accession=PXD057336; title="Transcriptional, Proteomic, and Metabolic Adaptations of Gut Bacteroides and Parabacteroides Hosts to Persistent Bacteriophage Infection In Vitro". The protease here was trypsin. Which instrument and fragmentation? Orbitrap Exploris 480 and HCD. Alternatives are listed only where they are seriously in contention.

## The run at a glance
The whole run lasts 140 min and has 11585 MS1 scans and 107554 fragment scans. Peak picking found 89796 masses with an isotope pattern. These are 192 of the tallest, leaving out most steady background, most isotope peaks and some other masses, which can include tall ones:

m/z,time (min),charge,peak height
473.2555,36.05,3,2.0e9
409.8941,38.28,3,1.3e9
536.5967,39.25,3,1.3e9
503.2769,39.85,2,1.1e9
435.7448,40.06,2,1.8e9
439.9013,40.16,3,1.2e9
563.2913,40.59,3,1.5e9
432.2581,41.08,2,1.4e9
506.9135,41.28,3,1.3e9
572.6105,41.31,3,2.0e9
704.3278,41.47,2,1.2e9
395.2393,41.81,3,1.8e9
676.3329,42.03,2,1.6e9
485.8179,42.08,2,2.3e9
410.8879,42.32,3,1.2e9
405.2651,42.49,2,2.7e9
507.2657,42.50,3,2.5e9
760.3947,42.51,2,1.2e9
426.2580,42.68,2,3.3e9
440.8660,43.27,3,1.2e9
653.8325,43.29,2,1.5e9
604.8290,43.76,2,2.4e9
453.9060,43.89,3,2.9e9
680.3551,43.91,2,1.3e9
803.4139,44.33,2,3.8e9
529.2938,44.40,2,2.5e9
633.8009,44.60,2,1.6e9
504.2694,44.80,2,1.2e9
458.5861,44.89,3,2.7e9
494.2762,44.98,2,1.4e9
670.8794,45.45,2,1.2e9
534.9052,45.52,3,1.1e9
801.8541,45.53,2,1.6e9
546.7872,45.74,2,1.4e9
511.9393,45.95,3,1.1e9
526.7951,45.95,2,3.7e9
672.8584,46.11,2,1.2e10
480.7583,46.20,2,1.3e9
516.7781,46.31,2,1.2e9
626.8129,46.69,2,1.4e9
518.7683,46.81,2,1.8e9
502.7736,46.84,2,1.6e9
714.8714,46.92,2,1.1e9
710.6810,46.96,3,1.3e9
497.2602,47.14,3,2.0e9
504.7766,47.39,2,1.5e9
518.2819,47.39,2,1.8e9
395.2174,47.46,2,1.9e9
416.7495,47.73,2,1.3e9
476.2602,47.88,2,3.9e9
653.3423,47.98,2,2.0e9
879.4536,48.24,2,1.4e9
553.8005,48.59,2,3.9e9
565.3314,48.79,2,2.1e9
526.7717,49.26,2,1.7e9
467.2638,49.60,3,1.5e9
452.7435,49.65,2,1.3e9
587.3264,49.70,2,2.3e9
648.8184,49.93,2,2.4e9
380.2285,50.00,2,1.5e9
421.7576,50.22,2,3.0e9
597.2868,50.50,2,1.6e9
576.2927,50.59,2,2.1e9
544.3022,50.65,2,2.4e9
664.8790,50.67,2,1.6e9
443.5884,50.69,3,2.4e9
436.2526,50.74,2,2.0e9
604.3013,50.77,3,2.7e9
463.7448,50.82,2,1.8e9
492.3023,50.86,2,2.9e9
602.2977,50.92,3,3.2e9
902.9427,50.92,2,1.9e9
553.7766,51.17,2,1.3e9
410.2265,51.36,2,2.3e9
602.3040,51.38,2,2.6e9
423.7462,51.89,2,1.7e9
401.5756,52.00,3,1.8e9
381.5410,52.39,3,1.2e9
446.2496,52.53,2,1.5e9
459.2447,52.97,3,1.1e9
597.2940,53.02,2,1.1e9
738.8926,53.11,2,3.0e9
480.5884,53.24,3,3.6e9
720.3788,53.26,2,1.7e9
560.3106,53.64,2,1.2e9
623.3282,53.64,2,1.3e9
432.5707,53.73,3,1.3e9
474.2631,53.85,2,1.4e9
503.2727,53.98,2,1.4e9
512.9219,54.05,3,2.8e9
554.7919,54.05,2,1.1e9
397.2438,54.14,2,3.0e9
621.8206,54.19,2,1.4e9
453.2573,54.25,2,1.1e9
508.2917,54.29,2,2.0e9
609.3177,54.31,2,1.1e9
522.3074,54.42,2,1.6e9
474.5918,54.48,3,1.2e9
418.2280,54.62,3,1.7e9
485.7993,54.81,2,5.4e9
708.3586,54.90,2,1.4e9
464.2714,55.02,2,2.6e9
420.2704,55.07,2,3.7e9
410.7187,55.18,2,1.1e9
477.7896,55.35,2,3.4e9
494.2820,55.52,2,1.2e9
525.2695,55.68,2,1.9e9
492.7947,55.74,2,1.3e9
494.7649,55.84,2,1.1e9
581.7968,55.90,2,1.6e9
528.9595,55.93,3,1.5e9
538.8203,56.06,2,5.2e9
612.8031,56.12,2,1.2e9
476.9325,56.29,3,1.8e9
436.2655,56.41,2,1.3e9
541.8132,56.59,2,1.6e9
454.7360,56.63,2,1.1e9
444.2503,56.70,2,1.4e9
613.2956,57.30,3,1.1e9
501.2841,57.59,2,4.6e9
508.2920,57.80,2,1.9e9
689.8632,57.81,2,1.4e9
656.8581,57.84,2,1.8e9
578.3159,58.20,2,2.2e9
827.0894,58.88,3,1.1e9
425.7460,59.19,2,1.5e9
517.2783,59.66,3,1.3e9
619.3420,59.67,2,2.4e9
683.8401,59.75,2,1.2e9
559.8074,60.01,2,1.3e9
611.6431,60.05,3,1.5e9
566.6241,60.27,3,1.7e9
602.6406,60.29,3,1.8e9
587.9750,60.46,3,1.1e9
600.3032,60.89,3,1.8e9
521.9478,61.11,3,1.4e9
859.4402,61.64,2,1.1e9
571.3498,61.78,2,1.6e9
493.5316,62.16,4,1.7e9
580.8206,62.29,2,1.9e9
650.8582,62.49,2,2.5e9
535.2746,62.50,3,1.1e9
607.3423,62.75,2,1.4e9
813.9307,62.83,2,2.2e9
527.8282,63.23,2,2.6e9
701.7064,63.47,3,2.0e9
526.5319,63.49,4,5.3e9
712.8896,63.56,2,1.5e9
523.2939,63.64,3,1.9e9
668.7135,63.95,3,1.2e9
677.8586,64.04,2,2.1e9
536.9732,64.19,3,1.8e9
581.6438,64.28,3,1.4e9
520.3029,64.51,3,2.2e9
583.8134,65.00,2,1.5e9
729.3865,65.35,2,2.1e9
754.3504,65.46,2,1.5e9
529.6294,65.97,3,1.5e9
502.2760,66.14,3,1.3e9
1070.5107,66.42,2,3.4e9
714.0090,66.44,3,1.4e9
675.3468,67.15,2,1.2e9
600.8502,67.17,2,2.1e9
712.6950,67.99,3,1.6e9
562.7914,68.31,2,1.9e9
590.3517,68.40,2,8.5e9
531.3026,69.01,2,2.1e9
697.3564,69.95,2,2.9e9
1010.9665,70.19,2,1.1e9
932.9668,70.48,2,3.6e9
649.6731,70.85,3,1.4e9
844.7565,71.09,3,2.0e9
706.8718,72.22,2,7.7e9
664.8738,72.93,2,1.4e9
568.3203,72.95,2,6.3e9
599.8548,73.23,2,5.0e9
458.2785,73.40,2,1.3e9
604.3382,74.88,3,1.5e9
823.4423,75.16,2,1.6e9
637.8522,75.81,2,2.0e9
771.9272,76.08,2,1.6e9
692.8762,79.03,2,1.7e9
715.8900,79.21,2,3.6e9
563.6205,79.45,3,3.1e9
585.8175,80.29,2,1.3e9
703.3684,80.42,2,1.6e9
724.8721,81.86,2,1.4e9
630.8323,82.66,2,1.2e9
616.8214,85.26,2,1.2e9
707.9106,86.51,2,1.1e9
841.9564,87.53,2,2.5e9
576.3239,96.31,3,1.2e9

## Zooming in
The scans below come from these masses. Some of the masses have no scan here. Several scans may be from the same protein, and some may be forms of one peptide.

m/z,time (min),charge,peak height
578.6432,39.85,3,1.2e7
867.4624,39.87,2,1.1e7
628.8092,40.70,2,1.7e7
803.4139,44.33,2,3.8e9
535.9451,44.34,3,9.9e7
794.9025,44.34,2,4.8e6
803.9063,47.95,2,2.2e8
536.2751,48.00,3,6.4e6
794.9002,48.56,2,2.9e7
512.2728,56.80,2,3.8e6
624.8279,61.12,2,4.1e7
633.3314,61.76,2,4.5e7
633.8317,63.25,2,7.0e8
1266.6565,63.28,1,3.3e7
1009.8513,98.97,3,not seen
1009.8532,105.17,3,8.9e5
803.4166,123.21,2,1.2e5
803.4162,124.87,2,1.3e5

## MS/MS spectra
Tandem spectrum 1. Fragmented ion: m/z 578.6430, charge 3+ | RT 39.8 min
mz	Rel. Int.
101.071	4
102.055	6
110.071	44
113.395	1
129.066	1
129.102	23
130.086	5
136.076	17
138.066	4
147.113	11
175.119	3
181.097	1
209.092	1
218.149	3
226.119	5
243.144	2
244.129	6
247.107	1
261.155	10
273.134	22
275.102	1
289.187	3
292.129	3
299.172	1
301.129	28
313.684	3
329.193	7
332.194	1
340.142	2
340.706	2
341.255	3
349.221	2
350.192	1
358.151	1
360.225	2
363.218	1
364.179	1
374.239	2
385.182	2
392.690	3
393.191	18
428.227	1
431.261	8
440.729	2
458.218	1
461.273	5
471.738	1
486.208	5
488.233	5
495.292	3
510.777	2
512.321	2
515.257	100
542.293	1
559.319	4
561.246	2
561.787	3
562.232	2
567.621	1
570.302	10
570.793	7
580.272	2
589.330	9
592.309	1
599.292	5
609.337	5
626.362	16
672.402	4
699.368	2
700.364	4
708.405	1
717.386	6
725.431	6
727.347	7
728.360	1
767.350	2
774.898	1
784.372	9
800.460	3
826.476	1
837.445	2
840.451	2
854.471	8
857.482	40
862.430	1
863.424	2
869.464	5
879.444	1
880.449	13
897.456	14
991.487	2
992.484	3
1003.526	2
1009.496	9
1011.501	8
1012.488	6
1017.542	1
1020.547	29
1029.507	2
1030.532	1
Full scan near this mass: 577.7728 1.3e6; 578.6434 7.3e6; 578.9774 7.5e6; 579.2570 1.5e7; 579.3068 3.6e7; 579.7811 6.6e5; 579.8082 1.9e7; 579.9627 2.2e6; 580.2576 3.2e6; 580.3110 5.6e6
First choice: KIVGNNVEYQQTAAAK
P(correct): 99%
Matched peaks: 101.071 = Imm-Q; 102.055 = Imm-E; 129.102 = y1-18; 130.086 = y1-17; 136.076 = Imm-Y; 147.113 = y1; 218.149 = y2; 226.119 = internal-TAA-18; 244.129 = internal-TAA; 289.187 = y3; 313.684 = b6(2+); 341.255 = b3; 350.192 = y7-18(2+); 360.225 = y4; 363.218 = b7(2+); 385.182 = internal-VGNN; 440.729 = y8(2+); 461.273 = y5; 495.292 = b5-17; 512.321 = b5; 589.330 = y6; 609.337 = b6-17; 626.362 = b6; 700.364 = y7-17; 708.405 = b7-17; 717.386 = y7; 725.431 = b7; 826.476 = a8; 837.445 = b8-17; 854.471 = b8; 863.424 = y8-17; 880.449 = y8; 991.487 = y9-18; 992.484 = y9-18 isotope; 1009.496 = y9; 1017.542 = b9

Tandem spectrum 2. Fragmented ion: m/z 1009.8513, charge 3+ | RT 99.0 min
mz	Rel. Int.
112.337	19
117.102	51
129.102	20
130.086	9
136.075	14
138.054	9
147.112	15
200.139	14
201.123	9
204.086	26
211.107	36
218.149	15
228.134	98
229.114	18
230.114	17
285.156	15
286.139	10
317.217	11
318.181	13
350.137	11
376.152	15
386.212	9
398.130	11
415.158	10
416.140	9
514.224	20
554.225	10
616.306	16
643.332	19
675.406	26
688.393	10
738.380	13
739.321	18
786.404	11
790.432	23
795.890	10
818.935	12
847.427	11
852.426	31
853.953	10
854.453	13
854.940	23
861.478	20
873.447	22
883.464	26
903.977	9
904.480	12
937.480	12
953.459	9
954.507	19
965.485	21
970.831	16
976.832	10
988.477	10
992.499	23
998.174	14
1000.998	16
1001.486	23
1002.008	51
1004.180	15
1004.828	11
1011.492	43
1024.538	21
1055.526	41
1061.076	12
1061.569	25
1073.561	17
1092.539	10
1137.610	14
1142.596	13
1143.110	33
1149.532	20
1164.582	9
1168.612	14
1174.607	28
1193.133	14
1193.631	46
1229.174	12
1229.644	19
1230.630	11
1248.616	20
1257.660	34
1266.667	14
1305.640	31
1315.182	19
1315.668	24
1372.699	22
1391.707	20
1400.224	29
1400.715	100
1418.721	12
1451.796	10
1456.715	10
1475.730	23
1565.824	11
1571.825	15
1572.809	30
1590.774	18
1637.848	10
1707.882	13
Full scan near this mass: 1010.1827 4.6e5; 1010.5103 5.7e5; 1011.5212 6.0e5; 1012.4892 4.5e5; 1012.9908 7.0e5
First choice: VQGNDGATYTLTVAANGKELYAN[Deamidated]GTSLVAK
P(correct): 99%
Matched peaks: 129.102 = y1-18; 130.086 = y1-17; 136.075 = Imm-Y; 147.112 = y1; 200.139 = a2; 201.123 = y2-17; 211.107 = b2-17; 218.149 = y2; 228.134 = b2; 230.114 = internal-GAT; 285.156 = b3; 317.217 = y3; 350.137 = internal-YAN[Deamidated]; 415.158 = internal-QGND; 514.224 = b5; 554.225 = b6-17; 675.406 = y7; 790.432 = y8; 818.935 = y16(2+); 854.453 = y17(2+); 861.478 = y9; 903.977 = y18(2+); 904.480 = y18(2+) isotope; 954.507 = y19(2+); 976.832 = y29(3+); 1004.180 = precursor-17(3+); 1024.538 = y10; 1061.569 = y21(2+); 1137.610 = y11; 1143.110 = y22(2+); 1193.631 = y23(2+); 1257.660 = y25(2+); 1266.667 = y12; 1315.182 = y26(2+); 1391.707 = b14; 1400.715 = y28(2+); 1451.796 = y14; 1565.824 = y15; 1707.882 = y17

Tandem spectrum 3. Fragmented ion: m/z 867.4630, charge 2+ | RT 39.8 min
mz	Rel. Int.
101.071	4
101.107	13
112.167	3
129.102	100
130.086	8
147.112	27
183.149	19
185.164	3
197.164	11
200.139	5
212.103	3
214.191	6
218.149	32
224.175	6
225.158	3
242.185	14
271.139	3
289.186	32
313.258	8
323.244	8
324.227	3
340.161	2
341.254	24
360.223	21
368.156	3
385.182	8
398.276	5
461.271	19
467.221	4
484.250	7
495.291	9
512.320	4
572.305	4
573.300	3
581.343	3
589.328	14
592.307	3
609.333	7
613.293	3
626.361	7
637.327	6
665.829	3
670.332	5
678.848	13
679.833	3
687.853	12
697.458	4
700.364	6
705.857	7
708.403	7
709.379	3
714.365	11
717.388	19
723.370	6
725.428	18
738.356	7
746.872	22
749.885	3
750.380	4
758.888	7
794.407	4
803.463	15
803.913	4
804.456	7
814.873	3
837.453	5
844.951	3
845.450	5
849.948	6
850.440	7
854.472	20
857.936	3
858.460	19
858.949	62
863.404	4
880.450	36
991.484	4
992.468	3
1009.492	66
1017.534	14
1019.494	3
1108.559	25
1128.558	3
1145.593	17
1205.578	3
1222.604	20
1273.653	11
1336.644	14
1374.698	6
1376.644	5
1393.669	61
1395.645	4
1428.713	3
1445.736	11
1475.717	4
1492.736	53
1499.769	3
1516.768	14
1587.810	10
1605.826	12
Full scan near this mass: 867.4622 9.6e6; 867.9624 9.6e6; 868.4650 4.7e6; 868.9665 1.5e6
The same neutral mass as scan 1, in a different charge state and at about the same time. The peaks in common include that scan's y2, y3, y4, y5, y6, y7, y8 and y9.
First choice: KIVGNNVEYQQTAAAK
P(correct): 99%
Matched peaks: 101.071 = Imm-Q; 101.107 = a1; 129.102 = y1-18; 130.086 = y1-17; 147.112 = y1; 200.139 = y2-18; 214.191 = a2; 218.149 = y2; 224.175 = b2-18; 225.158 = b2-17; 242.185 = b2; 271.139 = internal-VGN; 289.186 = y3; 313.258 = a3; 323.244 = b3-18; 324.227 = b3-17; 341.254 = b3; 360.223 = y4; 385.182 = internal-VGNN; 398.276 = b4; 461.271 = y5; 495.291 = b5-17; 512.320 = b5; 572.305 = y6-17; 573.300 = b10(2+); 589.328 = y6; 609.333 = b6-17; 626.361 = b6; 637.327 = b11(2+); 678.848 = b12-18(2+); 687.853 = b12(2+); 700.364 = y7-17; 708.403 = b7-17; 714.365 = b13-18(2+); 717.388 = y7; 723.370 = b13(2+); 725.428 = b7; 738.356 = y14-17(2+); 746.872 = y14(2+); 749.885 = b14-18(2+); 750.380 = b14-17(2+); 758.888 = b14(2+); 794.407 = b15(2+); 854.472 = b8; 858.460 = precursor-18(2+); 858.949 = precursor-17(2+); 880.450 = y8; 991.484 = y9-18; 992.468 = y9-17; 1009.492 = y9; 1017.534 = b9; 1108.559 = y10; 1128.558 = b10-17; 1145.593 = b10; 1205.578 = y11-17; 1222.604 = y11; 1273.653 = b11; 1336.644 = y12; 1374.698 = b12; 1376.644 = y13-17; 1393.669 = y13; 1428.713 = b13-17; 1445.736 = b13; 1475.717 = y14-17; 1492.736 = y14; 1516.768 = b14; 1587.810 = b15; 1605.826 = y15

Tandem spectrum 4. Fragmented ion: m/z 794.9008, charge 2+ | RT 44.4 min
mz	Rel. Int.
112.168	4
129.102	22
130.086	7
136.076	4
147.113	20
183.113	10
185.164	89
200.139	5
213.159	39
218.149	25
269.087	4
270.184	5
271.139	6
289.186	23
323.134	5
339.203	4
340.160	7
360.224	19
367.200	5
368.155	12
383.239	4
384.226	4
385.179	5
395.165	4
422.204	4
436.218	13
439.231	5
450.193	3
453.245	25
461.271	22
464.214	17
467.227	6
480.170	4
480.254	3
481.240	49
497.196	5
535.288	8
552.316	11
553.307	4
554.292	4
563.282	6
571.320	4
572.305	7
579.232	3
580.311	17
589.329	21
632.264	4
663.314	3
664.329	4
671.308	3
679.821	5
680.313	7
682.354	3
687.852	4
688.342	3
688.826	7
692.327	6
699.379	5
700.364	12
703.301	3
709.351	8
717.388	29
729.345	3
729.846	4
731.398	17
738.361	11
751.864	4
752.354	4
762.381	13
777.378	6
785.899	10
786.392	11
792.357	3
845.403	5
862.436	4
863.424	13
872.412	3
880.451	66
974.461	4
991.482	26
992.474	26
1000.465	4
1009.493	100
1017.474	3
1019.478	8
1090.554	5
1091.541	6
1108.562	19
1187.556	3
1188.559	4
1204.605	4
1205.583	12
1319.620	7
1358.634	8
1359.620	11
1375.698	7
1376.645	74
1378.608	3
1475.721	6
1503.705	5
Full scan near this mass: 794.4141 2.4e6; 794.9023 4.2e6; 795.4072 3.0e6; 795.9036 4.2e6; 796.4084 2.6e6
Relative to scan 1, this peptide measures about 145.12 Da lighter. Shared peaks include scan 1's y2, y3, y4, y5, y6, y7, y8 and y9. Shifted by that mass: that scan's b6 to 481.240 (b5 here), b7 to 580.311 (b6 here), b8 to 709.351 (b7 here), b9 to 872.412 (b8 here).
First choice: IVGNN[Ammonia-loss]VEYQQTAAAK
P(correct): 90%
Matched peaks: 129.102 = y1-18; 130.086 = y1-17; 136.076 = Imm-Y; 147.113 = y1; 185.164 = a2; 200.139 = y2-18; 213.159 = b2; 218.149 = y2; 269.087 = internal-GNN[Ammonia-loss]; 270.184 = b3; 271.139 = internal-VGN; 289.186 = y3; 360.224 = y4; 367.200 = b4-17; 368.155 = internal-VGNN[Ammonia-loss]; 384.226 = b4; 453.245 = a5; 461.271 = y5; 464.214 = b5-17; 481.240 = b5; 552.316 = a6; 563.282 = b6-17; 571.320 = y6-18; 572.305 = y6-17; 580.311 = b6; 589.329 = y6; 679.821 = y13-18(2+); 680.313 = y13-17(2+); 688.826 = y13(2+); 692.327 = b7-17; 699.379 = y7-18; 700.364 = y7-17; 709.351 = b7; 717.388 = y7; 729.846 = y14-17(2+); 738.361 = y14(2+); 785.899 = precursor-18(2+); 786.392 = precursor-17(2+); 862.436 = y8-18; 863.424 = y8-17; 872.412 = b8; 880.451 = y8; 991.482 = y9-18; 992.474 = y9-17; 1000.465 = b9; 1009.493 = y9; 1090.554 = y10-18; 1091.541 = y10-17; 1108.562 = y10; 1188.559 = y11-17; 1205.583 = y11; 1319.620 = y12; 1358.634 = y13-18; 1359.620 = y13-17; 1376.645 = y13; 1475.721 = y14

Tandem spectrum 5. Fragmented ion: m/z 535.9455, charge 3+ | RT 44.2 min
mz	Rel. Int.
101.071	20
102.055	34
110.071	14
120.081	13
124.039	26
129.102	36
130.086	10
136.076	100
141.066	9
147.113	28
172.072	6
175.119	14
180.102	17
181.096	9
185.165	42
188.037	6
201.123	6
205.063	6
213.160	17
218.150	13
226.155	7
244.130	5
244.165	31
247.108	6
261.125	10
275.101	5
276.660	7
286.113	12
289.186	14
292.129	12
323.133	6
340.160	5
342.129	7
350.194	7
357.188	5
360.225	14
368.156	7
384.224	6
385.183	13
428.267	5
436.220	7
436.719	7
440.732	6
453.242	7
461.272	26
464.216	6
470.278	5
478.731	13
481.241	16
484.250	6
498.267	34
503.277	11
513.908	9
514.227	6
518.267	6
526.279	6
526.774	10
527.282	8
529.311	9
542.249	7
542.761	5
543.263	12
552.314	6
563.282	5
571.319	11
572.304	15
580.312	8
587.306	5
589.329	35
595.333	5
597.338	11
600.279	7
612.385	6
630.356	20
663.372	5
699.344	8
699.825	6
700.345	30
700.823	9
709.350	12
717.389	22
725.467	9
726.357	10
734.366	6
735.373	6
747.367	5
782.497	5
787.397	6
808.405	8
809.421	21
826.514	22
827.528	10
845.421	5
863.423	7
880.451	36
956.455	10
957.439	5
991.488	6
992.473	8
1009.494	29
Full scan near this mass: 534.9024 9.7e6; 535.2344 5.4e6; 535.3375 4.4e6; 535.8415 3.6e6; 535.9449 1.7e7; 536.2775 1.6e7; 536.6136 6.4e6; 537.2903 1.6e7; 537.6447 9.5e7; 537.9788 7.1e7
Relative to scan 4, this peptide measures about 17.03 Da heavier. Shared peaks include that scan's y2, y3, y4, y5, y6, y7, y8 and y9. Shifted by that mass: that scan's b5 to 498.267, b6 to 597.338.
First choice: IVGNNVEYQQTAAAK
P(correct): 99%
Matched peaks: 101.071 = Imm-Q; 102.055 = Imm-E; 129.102 = y1-18; 130.086 = y1-17; 136.076 = Imm-Y; 147.113 = y1; 172.072 = internal-GN; 185.165 = a2; 201.123 = y2-17; 213.160 = b2; 218.150 = y2; 244.130 = internal-TAA; 286.113 = internal-GNN; 289.186 = y3; 292.129 = internal-YQ; 350.194 = y7-18(2+); 360.225 = y4; 384.224 = b4; 385.183 = internal-VGNN; 440.732 = y8(2+); 461.272 = y5; 481.241 = b5-17; 498.267 = b5; 571.319 = y6-18; 572.304 = y6-17; 580.312 = b6-17; 589.329 = y6; 597.338 = b6; 709.350 = b7-17; 717.389 = y7; 863.423 = y8-17; 880.451 = y8; 991.488 = y9-18; 992.473 = y9-17; 1009.494 = y9

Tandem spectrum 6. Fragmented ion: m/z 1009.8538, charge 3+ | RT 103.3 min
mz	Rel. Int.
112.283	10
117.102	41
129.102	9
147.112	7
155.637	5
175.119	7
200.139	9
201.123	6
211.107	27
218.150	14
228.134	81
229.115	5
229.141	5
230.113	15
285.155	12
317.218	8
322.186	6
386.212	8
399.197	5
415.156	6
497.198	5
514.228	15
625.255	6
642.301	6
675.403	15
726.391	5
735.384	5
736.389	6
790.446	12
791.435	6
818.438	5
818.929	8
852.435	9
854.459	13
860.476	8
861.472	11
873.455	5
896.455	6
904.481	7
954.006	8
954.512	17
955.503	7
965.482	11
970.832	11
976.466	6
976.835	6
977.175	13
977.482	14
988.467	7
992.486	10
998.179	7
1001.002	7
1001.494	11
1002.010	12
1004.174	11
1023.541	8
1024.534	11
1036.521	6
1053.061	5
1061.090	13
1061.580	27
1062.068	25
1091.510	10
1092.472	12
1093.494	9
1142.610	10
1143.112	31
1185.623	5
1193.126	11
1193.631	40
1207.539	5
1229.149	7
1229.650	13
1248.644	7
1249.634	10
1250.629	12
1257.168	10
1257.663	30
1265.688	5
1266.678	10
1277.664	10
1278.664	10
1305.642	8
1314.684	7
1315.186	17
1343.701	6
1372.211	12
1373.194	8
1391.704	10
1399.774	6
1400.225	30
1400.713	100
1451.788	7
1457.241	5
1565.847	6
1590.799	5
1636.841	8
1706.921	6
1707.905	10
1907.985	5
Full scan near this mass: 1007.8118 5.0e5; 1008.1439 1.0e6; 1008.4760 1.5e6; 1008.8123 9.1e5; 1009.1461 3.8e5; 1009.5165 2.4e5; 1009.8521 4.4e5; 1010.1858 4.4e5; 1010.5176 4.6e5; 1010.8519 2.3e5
The same precursor as scan 2, but 4 min later. Recurring here: scan 2's y19(2+), y21(2+), y22(2+), y23(2+), y25(2+), y26(2+), y28(2+) and y29(3+).
First choice: VQGNDGATYTLTVAANGKELYAN[Deamidated]GTSLVAK
P(correct): 98%
Matched peaks: 129.102 = y1-18; 147.112 = y1; 200.139 = a2; 201.123 = y2-17; 211.107 = b2-17; 218.150 = y2; 228.134 = b2; 230.113 = internal-GAT; 285.155 = b3; 317.218 = y3; 399.197 = b4; 415.156 = internal-QGND; 497.198 = b5-17; 514.228 = b5; 625.255 = b7-17; 675.403 = y7; 726.391 = y14(2+); 790.446 = y8; 818.929 = y16(2+); 854.459 = y17(2+); 861.472 = y9; 954.512 = y19(2+); 976.835 = y29(3+); 977.175 = y29(3+) isotope; 1004.174 = precursor-17(3+); 1024.534 = y10; 1053.061 = y21-17(2+); 1061.580 = y21(2+); 1143.112 = y22(2+); 1193.631 = y23(2+); 1229.149 = y24(2+); 1229.650 = y24(2+) isotope; 1248.644 = y12-18; 1249.634 = y12-17; 1250.629 = y12-17 isotope; 1257.663 = y25(2+); 1266.678 = y12; 1315.186 = y26(2+); 1372.211 = y27(2+); 1391.704 = b14; 1400.713 = y28(2+); 1451.788 = y14; 1565.847 = y15; 1636.841 = y16; 1707.905 = y17; 1907.985 = y19

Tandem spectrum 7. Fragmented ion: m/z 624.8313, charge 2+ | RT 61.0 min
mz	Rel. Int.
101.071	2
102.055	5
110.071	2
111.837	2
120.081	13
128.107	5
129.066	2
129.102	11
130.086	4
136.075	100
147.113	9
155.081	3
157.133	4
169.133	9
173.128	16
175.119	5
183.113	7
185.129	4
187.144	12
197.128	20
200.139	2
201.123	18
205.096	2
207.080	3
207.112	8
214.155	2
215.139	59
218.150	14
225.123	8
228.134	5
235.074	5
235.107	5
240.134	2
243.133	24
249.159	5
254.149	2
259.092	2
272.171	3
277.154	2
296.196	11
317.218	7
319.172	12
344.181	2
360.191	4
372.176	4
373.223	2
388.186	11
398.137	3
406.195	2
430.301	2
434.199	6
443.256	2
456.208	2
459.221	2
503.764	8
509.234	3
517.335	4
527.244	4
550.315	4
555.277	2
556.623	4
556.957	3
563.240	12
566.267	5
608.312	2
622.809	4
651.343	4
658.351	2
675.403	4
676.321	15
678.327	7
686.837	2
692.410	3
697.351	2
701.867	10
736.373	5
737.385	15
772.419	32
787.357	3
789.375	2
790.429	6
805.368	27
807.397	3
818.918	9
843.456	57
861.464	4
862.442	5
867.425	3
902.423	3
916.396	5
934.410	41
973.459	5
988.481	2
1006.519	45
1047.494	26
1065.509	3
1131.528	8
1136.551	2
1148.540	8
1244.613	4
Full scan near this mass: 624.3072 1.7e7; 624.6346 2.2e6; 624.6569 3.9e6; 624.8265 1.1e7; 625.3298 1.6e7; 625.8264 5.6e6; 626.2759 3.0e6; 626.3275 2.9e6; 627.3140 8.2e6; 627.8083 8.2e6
Relative to scan 2, the neutral mass is about 1778.88 Da lighter. The peaks in common include scan 2's y1, y2, y3 and y7.
First choice: ELYAN[Ammonia-loss]GTSLVAK
P(correct): 75%
Matched peaks: 102.055 = a1; 129.102 = y1-18; 130.086 = y1-17; 136.075 = Imm-Y; 147.113 = y1; 200.139 = y2-18; 201.123 = y2-17; 207.112 = internal-YA-28; 215.139 = a2; 218.150 = y2; 225.123 = b2-18; 235.107 = internal-YA; 243.133 = b2; 249.159 = internal-LY-28; 277.154 = internal-LY; 317.218 = y3; 388.186 = b3-18; 406.195 = b3; 430.301 = y4; 459.221 = b4-18; 503.764 = y10(2+); 517.335 = y5; 675.403 = y7; 772.419 = y8; 843.456 = y9; 1006.519 = y10

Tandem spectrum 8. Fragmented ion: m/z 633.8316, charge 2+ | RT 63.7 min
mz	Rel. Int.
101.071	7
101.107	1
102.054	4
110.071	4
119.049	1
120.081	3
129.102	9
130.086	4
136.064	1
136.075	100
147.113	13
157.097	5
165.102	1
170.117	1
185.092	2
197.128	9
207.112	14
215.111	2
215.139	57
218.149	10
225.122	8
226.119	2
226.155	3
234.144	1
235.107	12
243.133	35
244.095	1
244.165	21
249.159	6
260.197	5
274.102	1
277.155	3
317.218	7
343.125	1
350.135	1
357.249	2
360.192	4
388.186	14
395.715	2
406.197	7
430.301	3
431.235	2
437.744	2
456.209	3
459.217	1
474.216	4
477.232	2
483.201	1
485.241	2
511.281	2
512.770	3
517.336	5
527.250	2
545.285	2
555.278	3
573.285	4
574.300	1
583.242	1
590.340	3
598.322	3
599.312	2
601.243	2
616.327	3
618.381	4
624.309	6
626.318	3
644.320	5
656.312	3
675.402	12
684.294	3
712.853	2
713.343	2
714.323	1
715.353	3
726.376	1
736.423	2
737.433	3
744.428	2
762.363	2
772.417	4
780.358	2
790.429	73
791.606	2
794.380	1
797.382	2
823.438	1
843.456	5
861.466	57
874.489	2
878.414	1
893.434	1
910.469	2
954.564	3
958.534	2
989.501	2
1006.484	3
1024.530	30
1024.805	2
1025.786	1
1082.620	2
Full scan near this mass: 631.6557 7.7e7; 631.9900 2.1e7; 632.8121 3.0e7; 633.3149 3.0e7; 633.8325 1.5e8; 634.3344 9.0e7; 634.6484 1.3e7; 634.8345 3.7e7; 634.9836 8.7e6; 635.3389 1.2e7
Against scan 2, the neutral mass is about 1760.88 Da lighter. The peaks in common include that scan's y1, y2, y3, y7, y8, y9 and y10.
First choice: ELYAN[Deamidated]GTSLVAK
P(correct): 99%
Matched peaks: 101.107 = Imm-K; 102.054 = a1; 129.102 = y1-18; 130.086 = y1-17; 136.075 = Imm-Y; 147.113 = y1; 207.112 = internal-YA-28; 215.139 = a2; 218.149 = y2; 225.122 = b2-18; 235.107 = internal-YA; 243.133 = b2; 249.159 = internal-LY-28; 274.102 = internal-N[Deamidated]GT; 277.155 = internal-LY; 317.218 = y3; 350.135 = internal-YAN[Deamidated]; 388.186 = b3-18; 395.715 = y8(2+); 406.197 = b3; 430.301 = y4; 431.235 = y9(2+); 477.232 = b4; 512.770 = y10(2+); 517.336 = y5; 618.381 = y6; 675.402 = y7; 772.417 = y8-18; 790.429 = y8; 843.456 = y9-18; 861.466 = y9; 1024.530 = y10

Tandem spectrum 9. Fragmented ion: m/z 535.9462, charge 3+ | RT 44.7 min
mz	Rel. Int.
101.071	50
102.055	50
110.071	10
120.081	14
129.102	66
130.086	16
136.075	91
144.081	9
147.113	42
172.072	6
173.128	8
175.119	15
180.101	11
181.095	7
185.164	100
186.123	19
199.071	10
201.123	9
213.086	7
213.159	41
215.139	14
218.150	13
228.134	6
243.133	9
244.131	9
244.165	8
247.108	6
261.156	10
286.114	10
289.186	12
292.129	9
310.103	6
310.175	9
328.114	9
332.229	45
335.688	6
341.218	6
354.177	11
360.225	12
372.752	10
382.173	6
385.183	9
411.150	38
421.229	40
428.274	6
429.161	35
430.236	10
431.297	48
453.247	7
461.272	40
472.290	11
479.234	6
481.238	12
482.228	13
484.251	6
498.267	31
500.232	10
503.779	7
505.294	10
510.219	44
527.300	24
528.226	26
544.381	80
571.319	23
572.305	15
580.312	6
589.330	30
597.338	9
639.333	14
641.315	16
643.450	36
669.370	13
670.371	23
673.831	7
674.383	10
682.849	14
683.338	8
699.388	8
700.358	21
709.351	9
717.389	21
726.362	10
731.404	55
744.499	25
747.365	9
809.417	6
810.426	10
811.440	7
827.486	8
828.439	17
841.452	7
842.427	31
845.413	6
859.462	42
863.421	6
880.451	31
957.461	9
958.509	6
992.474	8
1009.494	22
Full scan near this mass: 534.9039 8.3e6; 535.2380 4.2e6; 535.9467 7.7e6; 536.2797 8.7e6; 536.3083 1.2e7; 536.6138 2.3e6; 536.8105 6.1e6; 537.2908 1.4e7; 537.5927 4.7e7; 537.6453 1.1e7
The same precursor as scan 5 and at about the same time. The peaks in common include that scan's y2, y3, y4, y5, y6, y7, y8 and y9.
First choice: IVGNNVEYQQTAAAK
P(correct): 99%
Matched peaks: 101.071 = Imm-Q; 102.055 = Imm-E; 129.102 = y1-18; 130.086 = y1-17; 136.075 = Imm-Y; 147.113 = y1; 185.164 = a2; 201.123 = y2-17; 213.159 = b2; 218.150 = y2; 244.131 = internal-TAA; 286.114 = internal-GNN; 289.186 = y3; 360.225 = y4; 385.183 = internal-VGNN; 461.272 = y5; 481.238 = b5-17; 498.267 = b5; 571.319 = y6-18; 572.305 = y6-17; 580.312 = b6-17; 589.330 = y6; 597.338 = b6; 700.358 = y7-17; 709.351 = b7-17; 717.389 = y7; 863.421 = y8-17; 880.451 = y8; 992.474 = y9-17; 1009.494 = y9

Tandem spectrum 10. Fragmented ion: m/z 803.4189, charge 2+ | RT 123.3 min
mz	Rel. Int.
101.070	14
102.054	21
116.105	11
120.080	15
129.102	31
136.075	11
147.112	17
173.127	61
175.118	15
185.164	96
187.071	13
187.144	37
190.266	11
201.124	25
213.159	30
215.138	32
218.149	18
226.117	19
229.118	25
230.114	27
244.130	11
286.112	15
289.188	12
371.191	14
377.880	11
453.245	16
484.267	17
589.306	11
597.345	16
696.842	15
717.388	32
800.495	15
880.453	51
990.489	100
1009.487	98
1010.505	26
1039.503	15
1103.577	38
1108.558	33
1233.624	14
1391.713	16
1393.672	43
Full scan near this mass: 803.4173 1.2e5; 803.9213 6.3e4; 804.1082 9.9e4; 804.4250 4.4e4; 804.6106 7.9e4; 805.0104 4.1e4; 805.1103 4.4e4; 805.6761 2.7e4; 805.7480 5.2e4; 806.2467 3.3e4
The same neutral mass as scan 9, at another charge, but 79 min later. The peaks in common include scan 9's b2, b6, y1, y2, y3, y7, y8 and y9.
First choice: IVGNNVEYQQTAAAK
P(correct): 99%
Matched peaks: 101.070 = Imm-Q; 102.054 = Imm-E; 129.102 = y1-18; 136.075 = Imm-Y; 147.112 = y1; 185.164 = a2; 201.124 = y2-17; 213.159 = b2; 218.149 = y2; 226.117 = internal-TAA-18; 229.118 = internal-VE; 230.114 = internal-QT; 244.130 = internal-TAA; 286.112 = internal-GNN; 289.188 = y3; 597.345 = b6; 717.388 = y7; 880.453 = y8; 1009.487 = y9; 1108.558 = y10; 1393.672 = y13

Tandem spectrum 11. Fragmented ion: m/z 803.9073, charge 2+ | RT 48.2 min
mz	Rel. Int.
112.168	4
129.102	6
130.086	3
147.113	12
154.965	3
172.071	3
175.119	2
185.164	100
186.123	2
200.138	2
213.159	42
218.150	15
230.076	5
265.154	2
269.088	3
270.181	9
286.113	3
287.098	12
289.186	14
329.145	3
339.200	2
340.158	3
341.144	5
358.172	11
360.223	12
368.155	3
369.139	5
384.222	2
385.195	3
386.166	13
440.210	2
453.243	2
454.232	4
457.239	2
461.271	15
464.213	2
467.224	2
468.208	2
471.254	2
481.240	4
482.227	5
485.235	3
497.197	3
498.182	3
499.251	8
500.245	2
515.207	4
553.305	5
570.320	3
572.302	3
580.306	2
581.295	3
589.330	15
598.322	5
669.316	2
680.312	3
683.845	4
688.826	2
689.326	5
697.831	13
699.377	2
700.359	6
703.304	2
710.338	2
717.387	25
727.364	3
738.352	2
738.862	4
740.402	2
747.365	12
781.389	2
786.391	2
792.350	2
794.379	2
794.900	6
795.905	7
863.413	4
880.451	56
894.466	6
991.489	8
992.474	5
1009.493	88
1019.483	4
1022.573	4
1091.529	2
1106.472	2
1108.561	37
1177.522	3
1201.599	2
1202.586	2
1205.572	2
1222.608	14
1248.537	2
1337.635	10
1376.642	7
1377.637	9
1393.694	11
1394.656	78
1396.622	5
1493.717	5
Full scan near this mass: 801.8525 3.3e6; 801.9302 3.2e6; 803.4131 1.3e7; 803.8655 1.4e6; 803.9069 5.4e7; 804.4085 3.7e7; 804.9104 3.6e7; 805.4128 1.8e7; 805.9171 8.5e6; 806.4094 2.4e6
Relative to scan 10, the neutral mass is about 0.98 Da heavier. The peaks in common include scan 10's b2, y1, y2, y3, y7, y8, y9 and y10. Moved by the same mass: that scan's b6 to 598.322, y13 to 1394.656.
First choice: IVGN[Deamidated]NVEYQQTAAAK
P(correct): 85%
Not ruled out: IVGNN[Deamidated]VEYQQTAAAK - 10%
Matched peaks, taking the likeliest candidate: 129.102 = y1-18; 130.086 = y1-17; 147.113 = y1; 185.164 = a2; 200.138 = y2-18; 213.159 = b2; 218.150 = y2; 230.076 = internal-N[Deamidated]N; 270.181 = b3; 287.098 = internal-GN[Deamidated]N; 289.186 = y3; 329.145 = internal-N[Deamidated]NV; 340.158 = internal-QQT-18; 358.172 = internal-QQT; 360.223 = y4; 386.166 = internal-VGN[Deamidated]N; 461.271 = y5; 471.254 = a5; 481.240 = b5-18; 482.227 = b5-17; 499.251 = b5; 570.320 = a6; 572.302 = y6-17; 580.306 = b6-18; 581.295 = b6-17; 589.330 = y6; 598.322 = b6; 669.316 = y12(2+); 688.826 = y13-18(2+); 697.831 = y13(2+); 699.377 = y7-18; 700.359 = y7-17; 710.338 = b7-17; 717.387 = y7; 727.364 = b7; 738.352 = y14-18(2+); 747.365 = y14(2+); 794.900 = precursor-18(2+); 880.451 = y8; 991.489 = y9-18; 992.474 = y9-17; 1009.493 = y9; 1091.529 = y10-17; 1108.561 = y10; 1205.572 = y11-17; 1222.608 = y11; 1337.635 = y12; 1376.642 = y13-18; 1377.637 = y13-17; 1394.656 = y13; 1493.717 = y14

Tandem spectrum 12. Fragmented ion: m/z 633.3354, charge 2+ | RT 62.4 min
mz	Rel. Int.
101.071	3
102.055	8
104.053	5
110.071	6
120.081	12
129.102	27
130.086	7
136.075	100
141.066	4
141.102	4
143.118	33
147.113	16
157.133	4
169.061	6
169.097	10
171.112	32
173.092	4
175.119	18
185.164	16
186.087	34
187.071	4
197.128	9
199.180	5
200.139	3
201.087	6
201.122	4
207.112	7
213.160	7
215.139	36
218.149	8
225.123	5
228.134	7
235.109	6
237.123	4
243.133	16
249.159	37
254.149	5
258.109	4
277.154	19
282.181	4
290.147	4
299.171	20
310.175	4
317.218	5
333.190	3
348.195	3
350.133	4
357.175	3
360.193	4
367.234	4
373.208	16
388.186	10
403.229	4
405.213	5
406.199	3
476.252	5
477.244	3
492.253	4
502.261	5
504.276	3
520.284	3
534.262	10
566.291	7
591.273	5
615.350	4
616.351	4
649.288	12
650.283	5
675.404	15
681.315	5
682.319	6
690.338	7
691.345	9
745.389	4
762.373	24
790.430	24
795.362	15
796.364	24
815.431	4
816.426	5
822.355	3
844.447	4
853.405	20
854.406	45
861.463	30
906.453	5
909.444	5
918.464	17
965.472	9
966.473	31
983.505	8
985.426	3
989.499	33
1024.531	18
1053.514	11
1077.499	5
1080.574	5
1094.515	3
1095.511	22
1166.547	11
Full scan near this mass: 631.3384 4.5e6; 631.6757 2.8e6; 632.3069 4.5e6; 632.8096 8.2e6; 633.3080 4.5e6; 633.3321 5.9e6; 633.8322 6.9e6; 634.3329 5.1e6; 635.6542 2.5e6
Compared with scan 8, this peptide measures about 0.99 Da lighter. The peaks in common include scan 8's b2, b3, y1, y2, y3 and y7.
First choice: ELYANGTSLVAK
P(correct): 90%
Matched peaks: 102.055 = a1; 129.102 = y1-18; 130.086 = y1-17; 136.075 = Imm-Y; 147.113 = y1; 200.139 = y2-18; 201.122 = y2-17; 215.139 = a2; 218.149 = y2; 225.123 = b2-18; 243.133 = b2; 317.218 = y3; 388.186 = b3-18; 406.199 = b3; 591.273 = b5; 675.404 = y7

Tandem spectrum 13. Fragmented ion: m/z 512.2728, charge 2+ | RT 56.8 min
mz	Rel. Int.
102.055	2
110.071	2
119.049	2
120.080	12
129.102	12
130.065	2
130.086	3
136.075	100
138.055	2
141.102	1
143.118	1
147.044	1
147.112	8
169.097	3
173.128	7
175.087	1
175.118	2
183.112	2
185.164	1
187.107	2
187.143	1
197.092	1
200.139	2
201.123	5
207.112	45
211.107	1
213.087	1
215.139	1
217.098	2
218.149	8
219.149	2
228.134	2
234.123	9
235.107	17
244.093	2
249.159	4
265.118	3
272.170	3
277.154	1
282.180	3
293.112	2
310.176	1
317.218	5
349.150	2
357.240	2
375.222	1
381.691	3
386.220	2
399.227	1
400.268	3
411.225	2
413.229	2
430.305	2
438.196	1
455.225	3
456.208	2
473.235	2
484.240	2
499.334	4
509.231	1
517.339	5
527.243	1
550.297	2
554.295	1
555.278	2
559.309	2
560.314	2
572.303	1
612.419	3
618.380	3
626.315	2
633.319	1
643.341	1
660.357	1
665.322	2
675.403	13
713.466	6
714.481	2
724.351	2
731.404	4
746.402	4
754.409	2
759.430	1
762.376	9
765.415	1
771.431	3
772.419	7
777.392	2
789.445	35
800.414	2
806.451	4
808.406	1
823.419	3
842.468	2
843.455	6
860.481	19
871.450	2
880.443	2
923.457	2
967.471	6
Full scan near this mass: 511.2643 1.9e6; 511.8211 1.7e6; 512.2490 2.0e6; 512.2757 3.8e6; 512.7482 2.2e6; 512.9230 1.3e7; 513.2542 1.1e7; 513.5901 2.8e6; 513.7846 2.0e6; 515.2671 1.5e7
Relative to scan 12, the neutral mass is about 242.13 Da lighter. Shared peaks include scan 12's y1, y2, y3 and y7. Moved by the same mass: scan 12's b5 to 349.150 (b3 here).
First choice: YANGTSLVAK
P(correct): 99%
Matched peaks: 129.102 = y1-18; 130.086 = y1-17; 136.075 = Imm-Y; 147.112 = y1; 200.139 = y2-18; 201.123 = y2-17; 207.112 = a2; 217.098 = b2-18; 218.149 = y2; 235.107 = b2; 317.218 = y3; 349.150 = b3; 386.220 = y8-18(2+); 430.305 = y4; 517.339 = y5; 618.380 = y6; 675.403 = y7; 771.431 = y8-18; 772.419 = y8-17; 789.445 = y8; 842.468 = y9-18; 843.455 = y9-17; 860.481 = y9

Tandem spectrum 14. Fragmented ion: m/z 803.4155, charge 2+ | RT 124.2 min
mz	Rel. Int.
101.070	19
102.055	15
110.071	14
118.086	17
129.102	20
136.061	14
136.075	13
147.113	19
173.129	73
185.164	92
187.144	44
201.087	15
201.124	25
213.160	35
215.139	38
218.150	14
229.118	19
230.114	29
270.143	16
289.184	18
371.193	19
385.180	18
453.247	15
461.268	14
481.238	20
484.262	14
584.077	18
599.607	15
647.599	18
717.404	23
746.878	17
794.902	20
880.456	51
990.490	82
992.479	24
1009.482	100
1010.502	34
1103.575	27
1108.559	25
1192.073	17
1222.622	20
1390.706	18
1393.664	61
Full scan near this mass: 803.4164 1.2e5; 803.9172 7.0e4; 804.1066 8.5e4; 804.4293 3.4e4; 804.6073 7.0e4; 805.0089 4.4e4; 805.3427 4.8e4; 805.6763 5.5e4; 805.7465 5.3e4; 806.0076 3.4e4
Same neutral mass as scan 9, at another charge, but 80 min later. The peaks in common include scan 9's b2, y1, y2, y3, y5, y8 and y9.
First choice: IVGNNVEYQQTAAAK
P(correct): 99%
Matched peaks: 101.070 = Imm-Q; 102.055 = Imm-E; 129.102 = y1-18; 136.075 = Imm-Y; 147.113 = y1; 185.164 = a2; 201.124 = y2-17; 213.160 = b2; 218.150 = y2; 229.118 = internal-VE; 230.114 = internal-QT; 289.184 = y3; 385.180 = internal-VGNN; 461.268 = y5; 481.238 = b5-17; 746.878 = y14(2+); 794.902 = precursor-17(2+); 880.456 = y8; 992.479 = y9-17; 1009.482 = y9; 1108.559 = y10; 1222.622 = y11; 1393.664 = y13

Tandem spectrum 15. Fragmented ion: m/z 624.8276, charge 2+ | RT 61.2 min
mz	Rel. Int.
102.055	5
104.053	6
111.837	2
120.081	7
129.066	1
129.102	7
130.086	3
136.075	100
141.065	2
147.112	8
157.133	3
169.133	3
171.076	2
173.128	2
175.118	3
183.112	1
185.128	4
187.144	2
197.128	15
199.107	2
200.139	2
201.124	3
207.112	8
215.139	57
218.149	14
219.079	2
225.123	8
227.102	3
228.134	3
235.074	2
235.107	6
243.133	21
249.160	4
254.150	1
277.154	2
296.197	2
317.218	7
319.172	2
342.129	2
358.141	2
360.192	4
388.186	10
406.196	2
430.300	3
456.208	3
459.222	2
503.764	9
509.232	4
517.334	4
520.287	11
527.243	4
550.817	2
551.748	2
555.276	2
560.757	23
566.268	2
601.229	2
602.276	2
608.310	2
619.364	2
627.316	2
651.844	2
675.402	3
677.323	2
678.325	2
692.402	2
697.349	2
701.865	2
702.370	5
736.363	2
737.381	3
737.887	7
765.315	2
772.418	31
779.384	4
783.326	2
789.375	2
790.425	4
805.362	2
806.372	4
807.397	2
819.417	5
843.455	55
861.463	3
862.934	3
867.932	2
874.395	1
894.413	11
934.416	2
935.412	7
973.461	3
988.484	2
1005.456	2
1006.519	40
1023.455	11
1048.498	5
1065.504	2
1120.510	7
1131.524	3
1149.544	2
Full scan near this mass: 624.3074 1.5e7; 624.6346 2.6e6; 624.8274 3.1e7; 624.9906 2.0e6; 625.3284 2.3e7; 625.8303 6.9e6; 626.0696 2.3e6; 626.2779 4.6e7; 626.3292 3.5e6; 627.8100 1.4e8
Against scan 12, this peptide measures about 17.02 Da lighter. The peaks in common include scan 12's b2, b3, y1, y2, y3 and y7.
First choice: ELYAN[Ammonia-loss]GTSLVAK
P(correct): 75%
Matched peaks: 102.055 = a1; 129.102 = y1-18; 130.086 = y1-17; 136.075 = Imm-Y; 147.112 = y1; 200.139 = y2-18; 201.124 = y2-17; 207.112 = internal-YA-28; 215.139 = a2; 218.149 = y2; 225.123 = b2-18; 235.107 = internal-YA; 243.133 = b2; 249.160 = internal-LY-28; 277.154 = internal-LY; 317.218 = y3; 388.186 = b3-18; 406.196 = b3; 430.300 = y4; 459.222 = b4-18; 503.764 = y10(2+); 517.334 = y5; 675.402 = y7; 772.418 = y8; 843.455 = y9; 1006.519 = y10

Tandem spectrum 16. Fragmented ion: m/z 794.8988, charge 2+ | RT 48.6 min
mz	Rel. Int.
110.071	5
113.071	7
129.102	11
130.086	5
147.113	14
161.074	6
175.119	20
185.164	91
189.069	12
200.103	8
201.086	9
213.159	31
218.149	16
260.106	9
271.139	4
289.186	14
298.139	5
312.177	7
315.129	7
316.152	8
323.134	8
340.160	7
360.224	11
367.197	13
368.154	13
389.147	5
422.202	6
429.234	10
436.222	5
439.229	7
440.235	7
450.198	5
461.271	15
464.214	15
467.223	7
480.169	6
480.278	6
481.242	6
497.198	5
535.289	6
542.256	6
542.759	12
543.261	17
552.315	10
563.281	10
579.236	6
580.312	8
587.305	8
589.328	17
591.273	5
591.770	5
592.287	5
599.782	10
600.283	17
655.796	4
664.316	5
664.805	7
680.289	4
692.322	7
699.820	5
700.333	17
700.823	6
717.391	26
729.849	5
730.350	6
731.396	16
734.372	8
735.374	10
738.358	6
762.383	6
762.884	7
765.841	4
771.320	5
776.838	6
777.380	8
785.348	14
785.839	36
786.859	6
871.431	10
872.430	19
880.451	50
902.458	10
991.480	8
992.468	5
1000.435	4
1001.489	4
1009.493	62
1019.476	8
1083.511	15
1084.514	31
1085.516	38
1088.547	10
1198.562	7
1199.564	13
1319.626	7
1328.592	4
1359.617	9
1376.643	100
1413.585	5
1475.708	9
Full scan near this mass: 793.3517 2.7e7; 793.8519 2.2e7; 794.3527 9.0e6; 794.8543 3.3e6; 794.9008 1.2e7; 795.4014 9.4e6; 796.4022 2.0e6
Same precursor as scan 4, but 4 min later. A modification may sit on another residue here, which would move the fragments between the two sites. Shared peaks include scan 4's y6, y7, y8, y9, y12, y13, y14 and y14(2+).
First choice: IVGN[Ammonia-loss]NVEYQQTAAAK
P(correct): 55%
Not ruled out: IVGNN[Ammonia-loss]VEYQQTAAAK - 20%
Matched peaks, taking the likeliest candidate: 129.102 = y1-18; 130.086 = y1-17; 147.113 = y1; 185.164 = a2; 213.159 = b2; 218.149 = y2; 289.186 = y3; 360.224 = y4; 367.197 = b4; 368.154 = internal-VGN[Ammonia-loss]N; 461.271 = y5; 464.214 = b5-17; 481.242 = b5; 552.315 = a6; 563.281 = b6-17; 580.312 = b6; 589.328 = y6; 692.322 = b7-17; 717.391 = y7; 729.849 = y14-17(2+); 730.350 = y14-17(2+) isotope; 738.358 = y14(2+); 880.451 = y8; 991.480 = y9-18; 992.468 = y9-17; 1009.493 = y9; 1319.626 = y12; 1359.617 = y13-17; 1376.643 = y13; 1475.708 = y14

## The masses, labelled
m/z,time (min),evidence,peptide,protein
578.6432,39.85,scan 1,KIVGNNVEYQQTAAAK,DUF4988 domain-containing protein (A0A412P9Z9)
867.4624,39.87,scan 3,KIVGNNVEYQQTAAAK,DUF4988 domain-containing protein (A0A412P9Z9)
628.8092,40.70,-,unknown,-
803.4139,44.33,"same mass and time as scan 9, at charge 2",IVGNNVEYQQTAAAK,DUF4988 domain-containing protein (A0A412P9Z9)
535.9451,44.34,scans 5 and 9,IVGNNVEYQQTAAAK,DUF4988 domain-containing protein (A0A412P9Z9)
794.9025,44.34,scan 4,IVGNN[Ammonia-loss]VEYQQTAAAK,DUF4988 domain-containing protein (A0A412P9Z9)
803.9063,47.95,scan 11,IVGN[Deamidated]NVEYQQTAAAK (site uncertain),DUF4988 domain-containing protein (A0A412P9Z9)
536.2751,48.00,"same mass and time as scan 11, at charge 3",IVGN[Deamidated]NVEYQQTAAAK (site uncertain),DUF4988 domain-containing protein (A0A412P9Z9)
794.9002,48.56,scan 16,IVGN[Ammonia-loss]NVEYQQTAAAK (uncertain),"DUF4988 domain-containing protein (A0A412P9Z9), if the peptide is right"
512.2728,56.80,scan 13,YANGTSLVAK,DUF4988 domain-containing protein (A0A412P9Z9)
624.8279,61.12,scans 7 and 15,ELYAN[Ammonia-loss]GTSLVAK (uncertain),"DUF4988 domain-containing protein (A0A412P9Z9), if the peptide is right"
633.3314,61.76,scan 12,ELYANGTSLVAK,DUF4988 domain-containing protein (A0A412P9Z9)
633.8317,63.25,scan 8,ELYAN[Deamidated]GTSLVAK,DUF4988 domain-containing protein (A0A412P9Z9)
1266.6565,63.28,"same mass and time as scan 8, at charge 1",ELYAN[Deamidated]GTSLVAK,DUF4988 domain-containing protein (A0A412P9Z9)
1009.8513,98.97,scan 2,VQGNDGATYTLTVAANGKELYAN[Deamidated]GTSLVAK,DUF4988 domain-containing protein (A0A412P9Z9)
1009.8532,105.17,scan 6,VQGNDGATYTLTVAANGKELYAN[Deamidated]GTSLVAK,DUF4988 domain-containing protein (A0A412P9Z9)
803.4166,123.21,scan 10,IVGNNVEYQQTAAAK,DUF4988 domain-containing protein (A0A412P9Z9)
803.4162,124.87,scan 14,IVGNNVEYQQTAAAK,DUF4988 domain-containing protein (A0A412P9Z9)

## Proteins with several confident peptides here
- Scans 1, 2, 3, 4, 5, 6, 8, 9, 10, 11, 12, 13 and 14: 5 peptides of DUF4988 domain-containing protein (DWX27_08200, A0A412P9Z9, Bacteroides intestinalis). These scans cover residues 729-773 of its 963 residues. Scans 7, 15 and 16 may belong here too.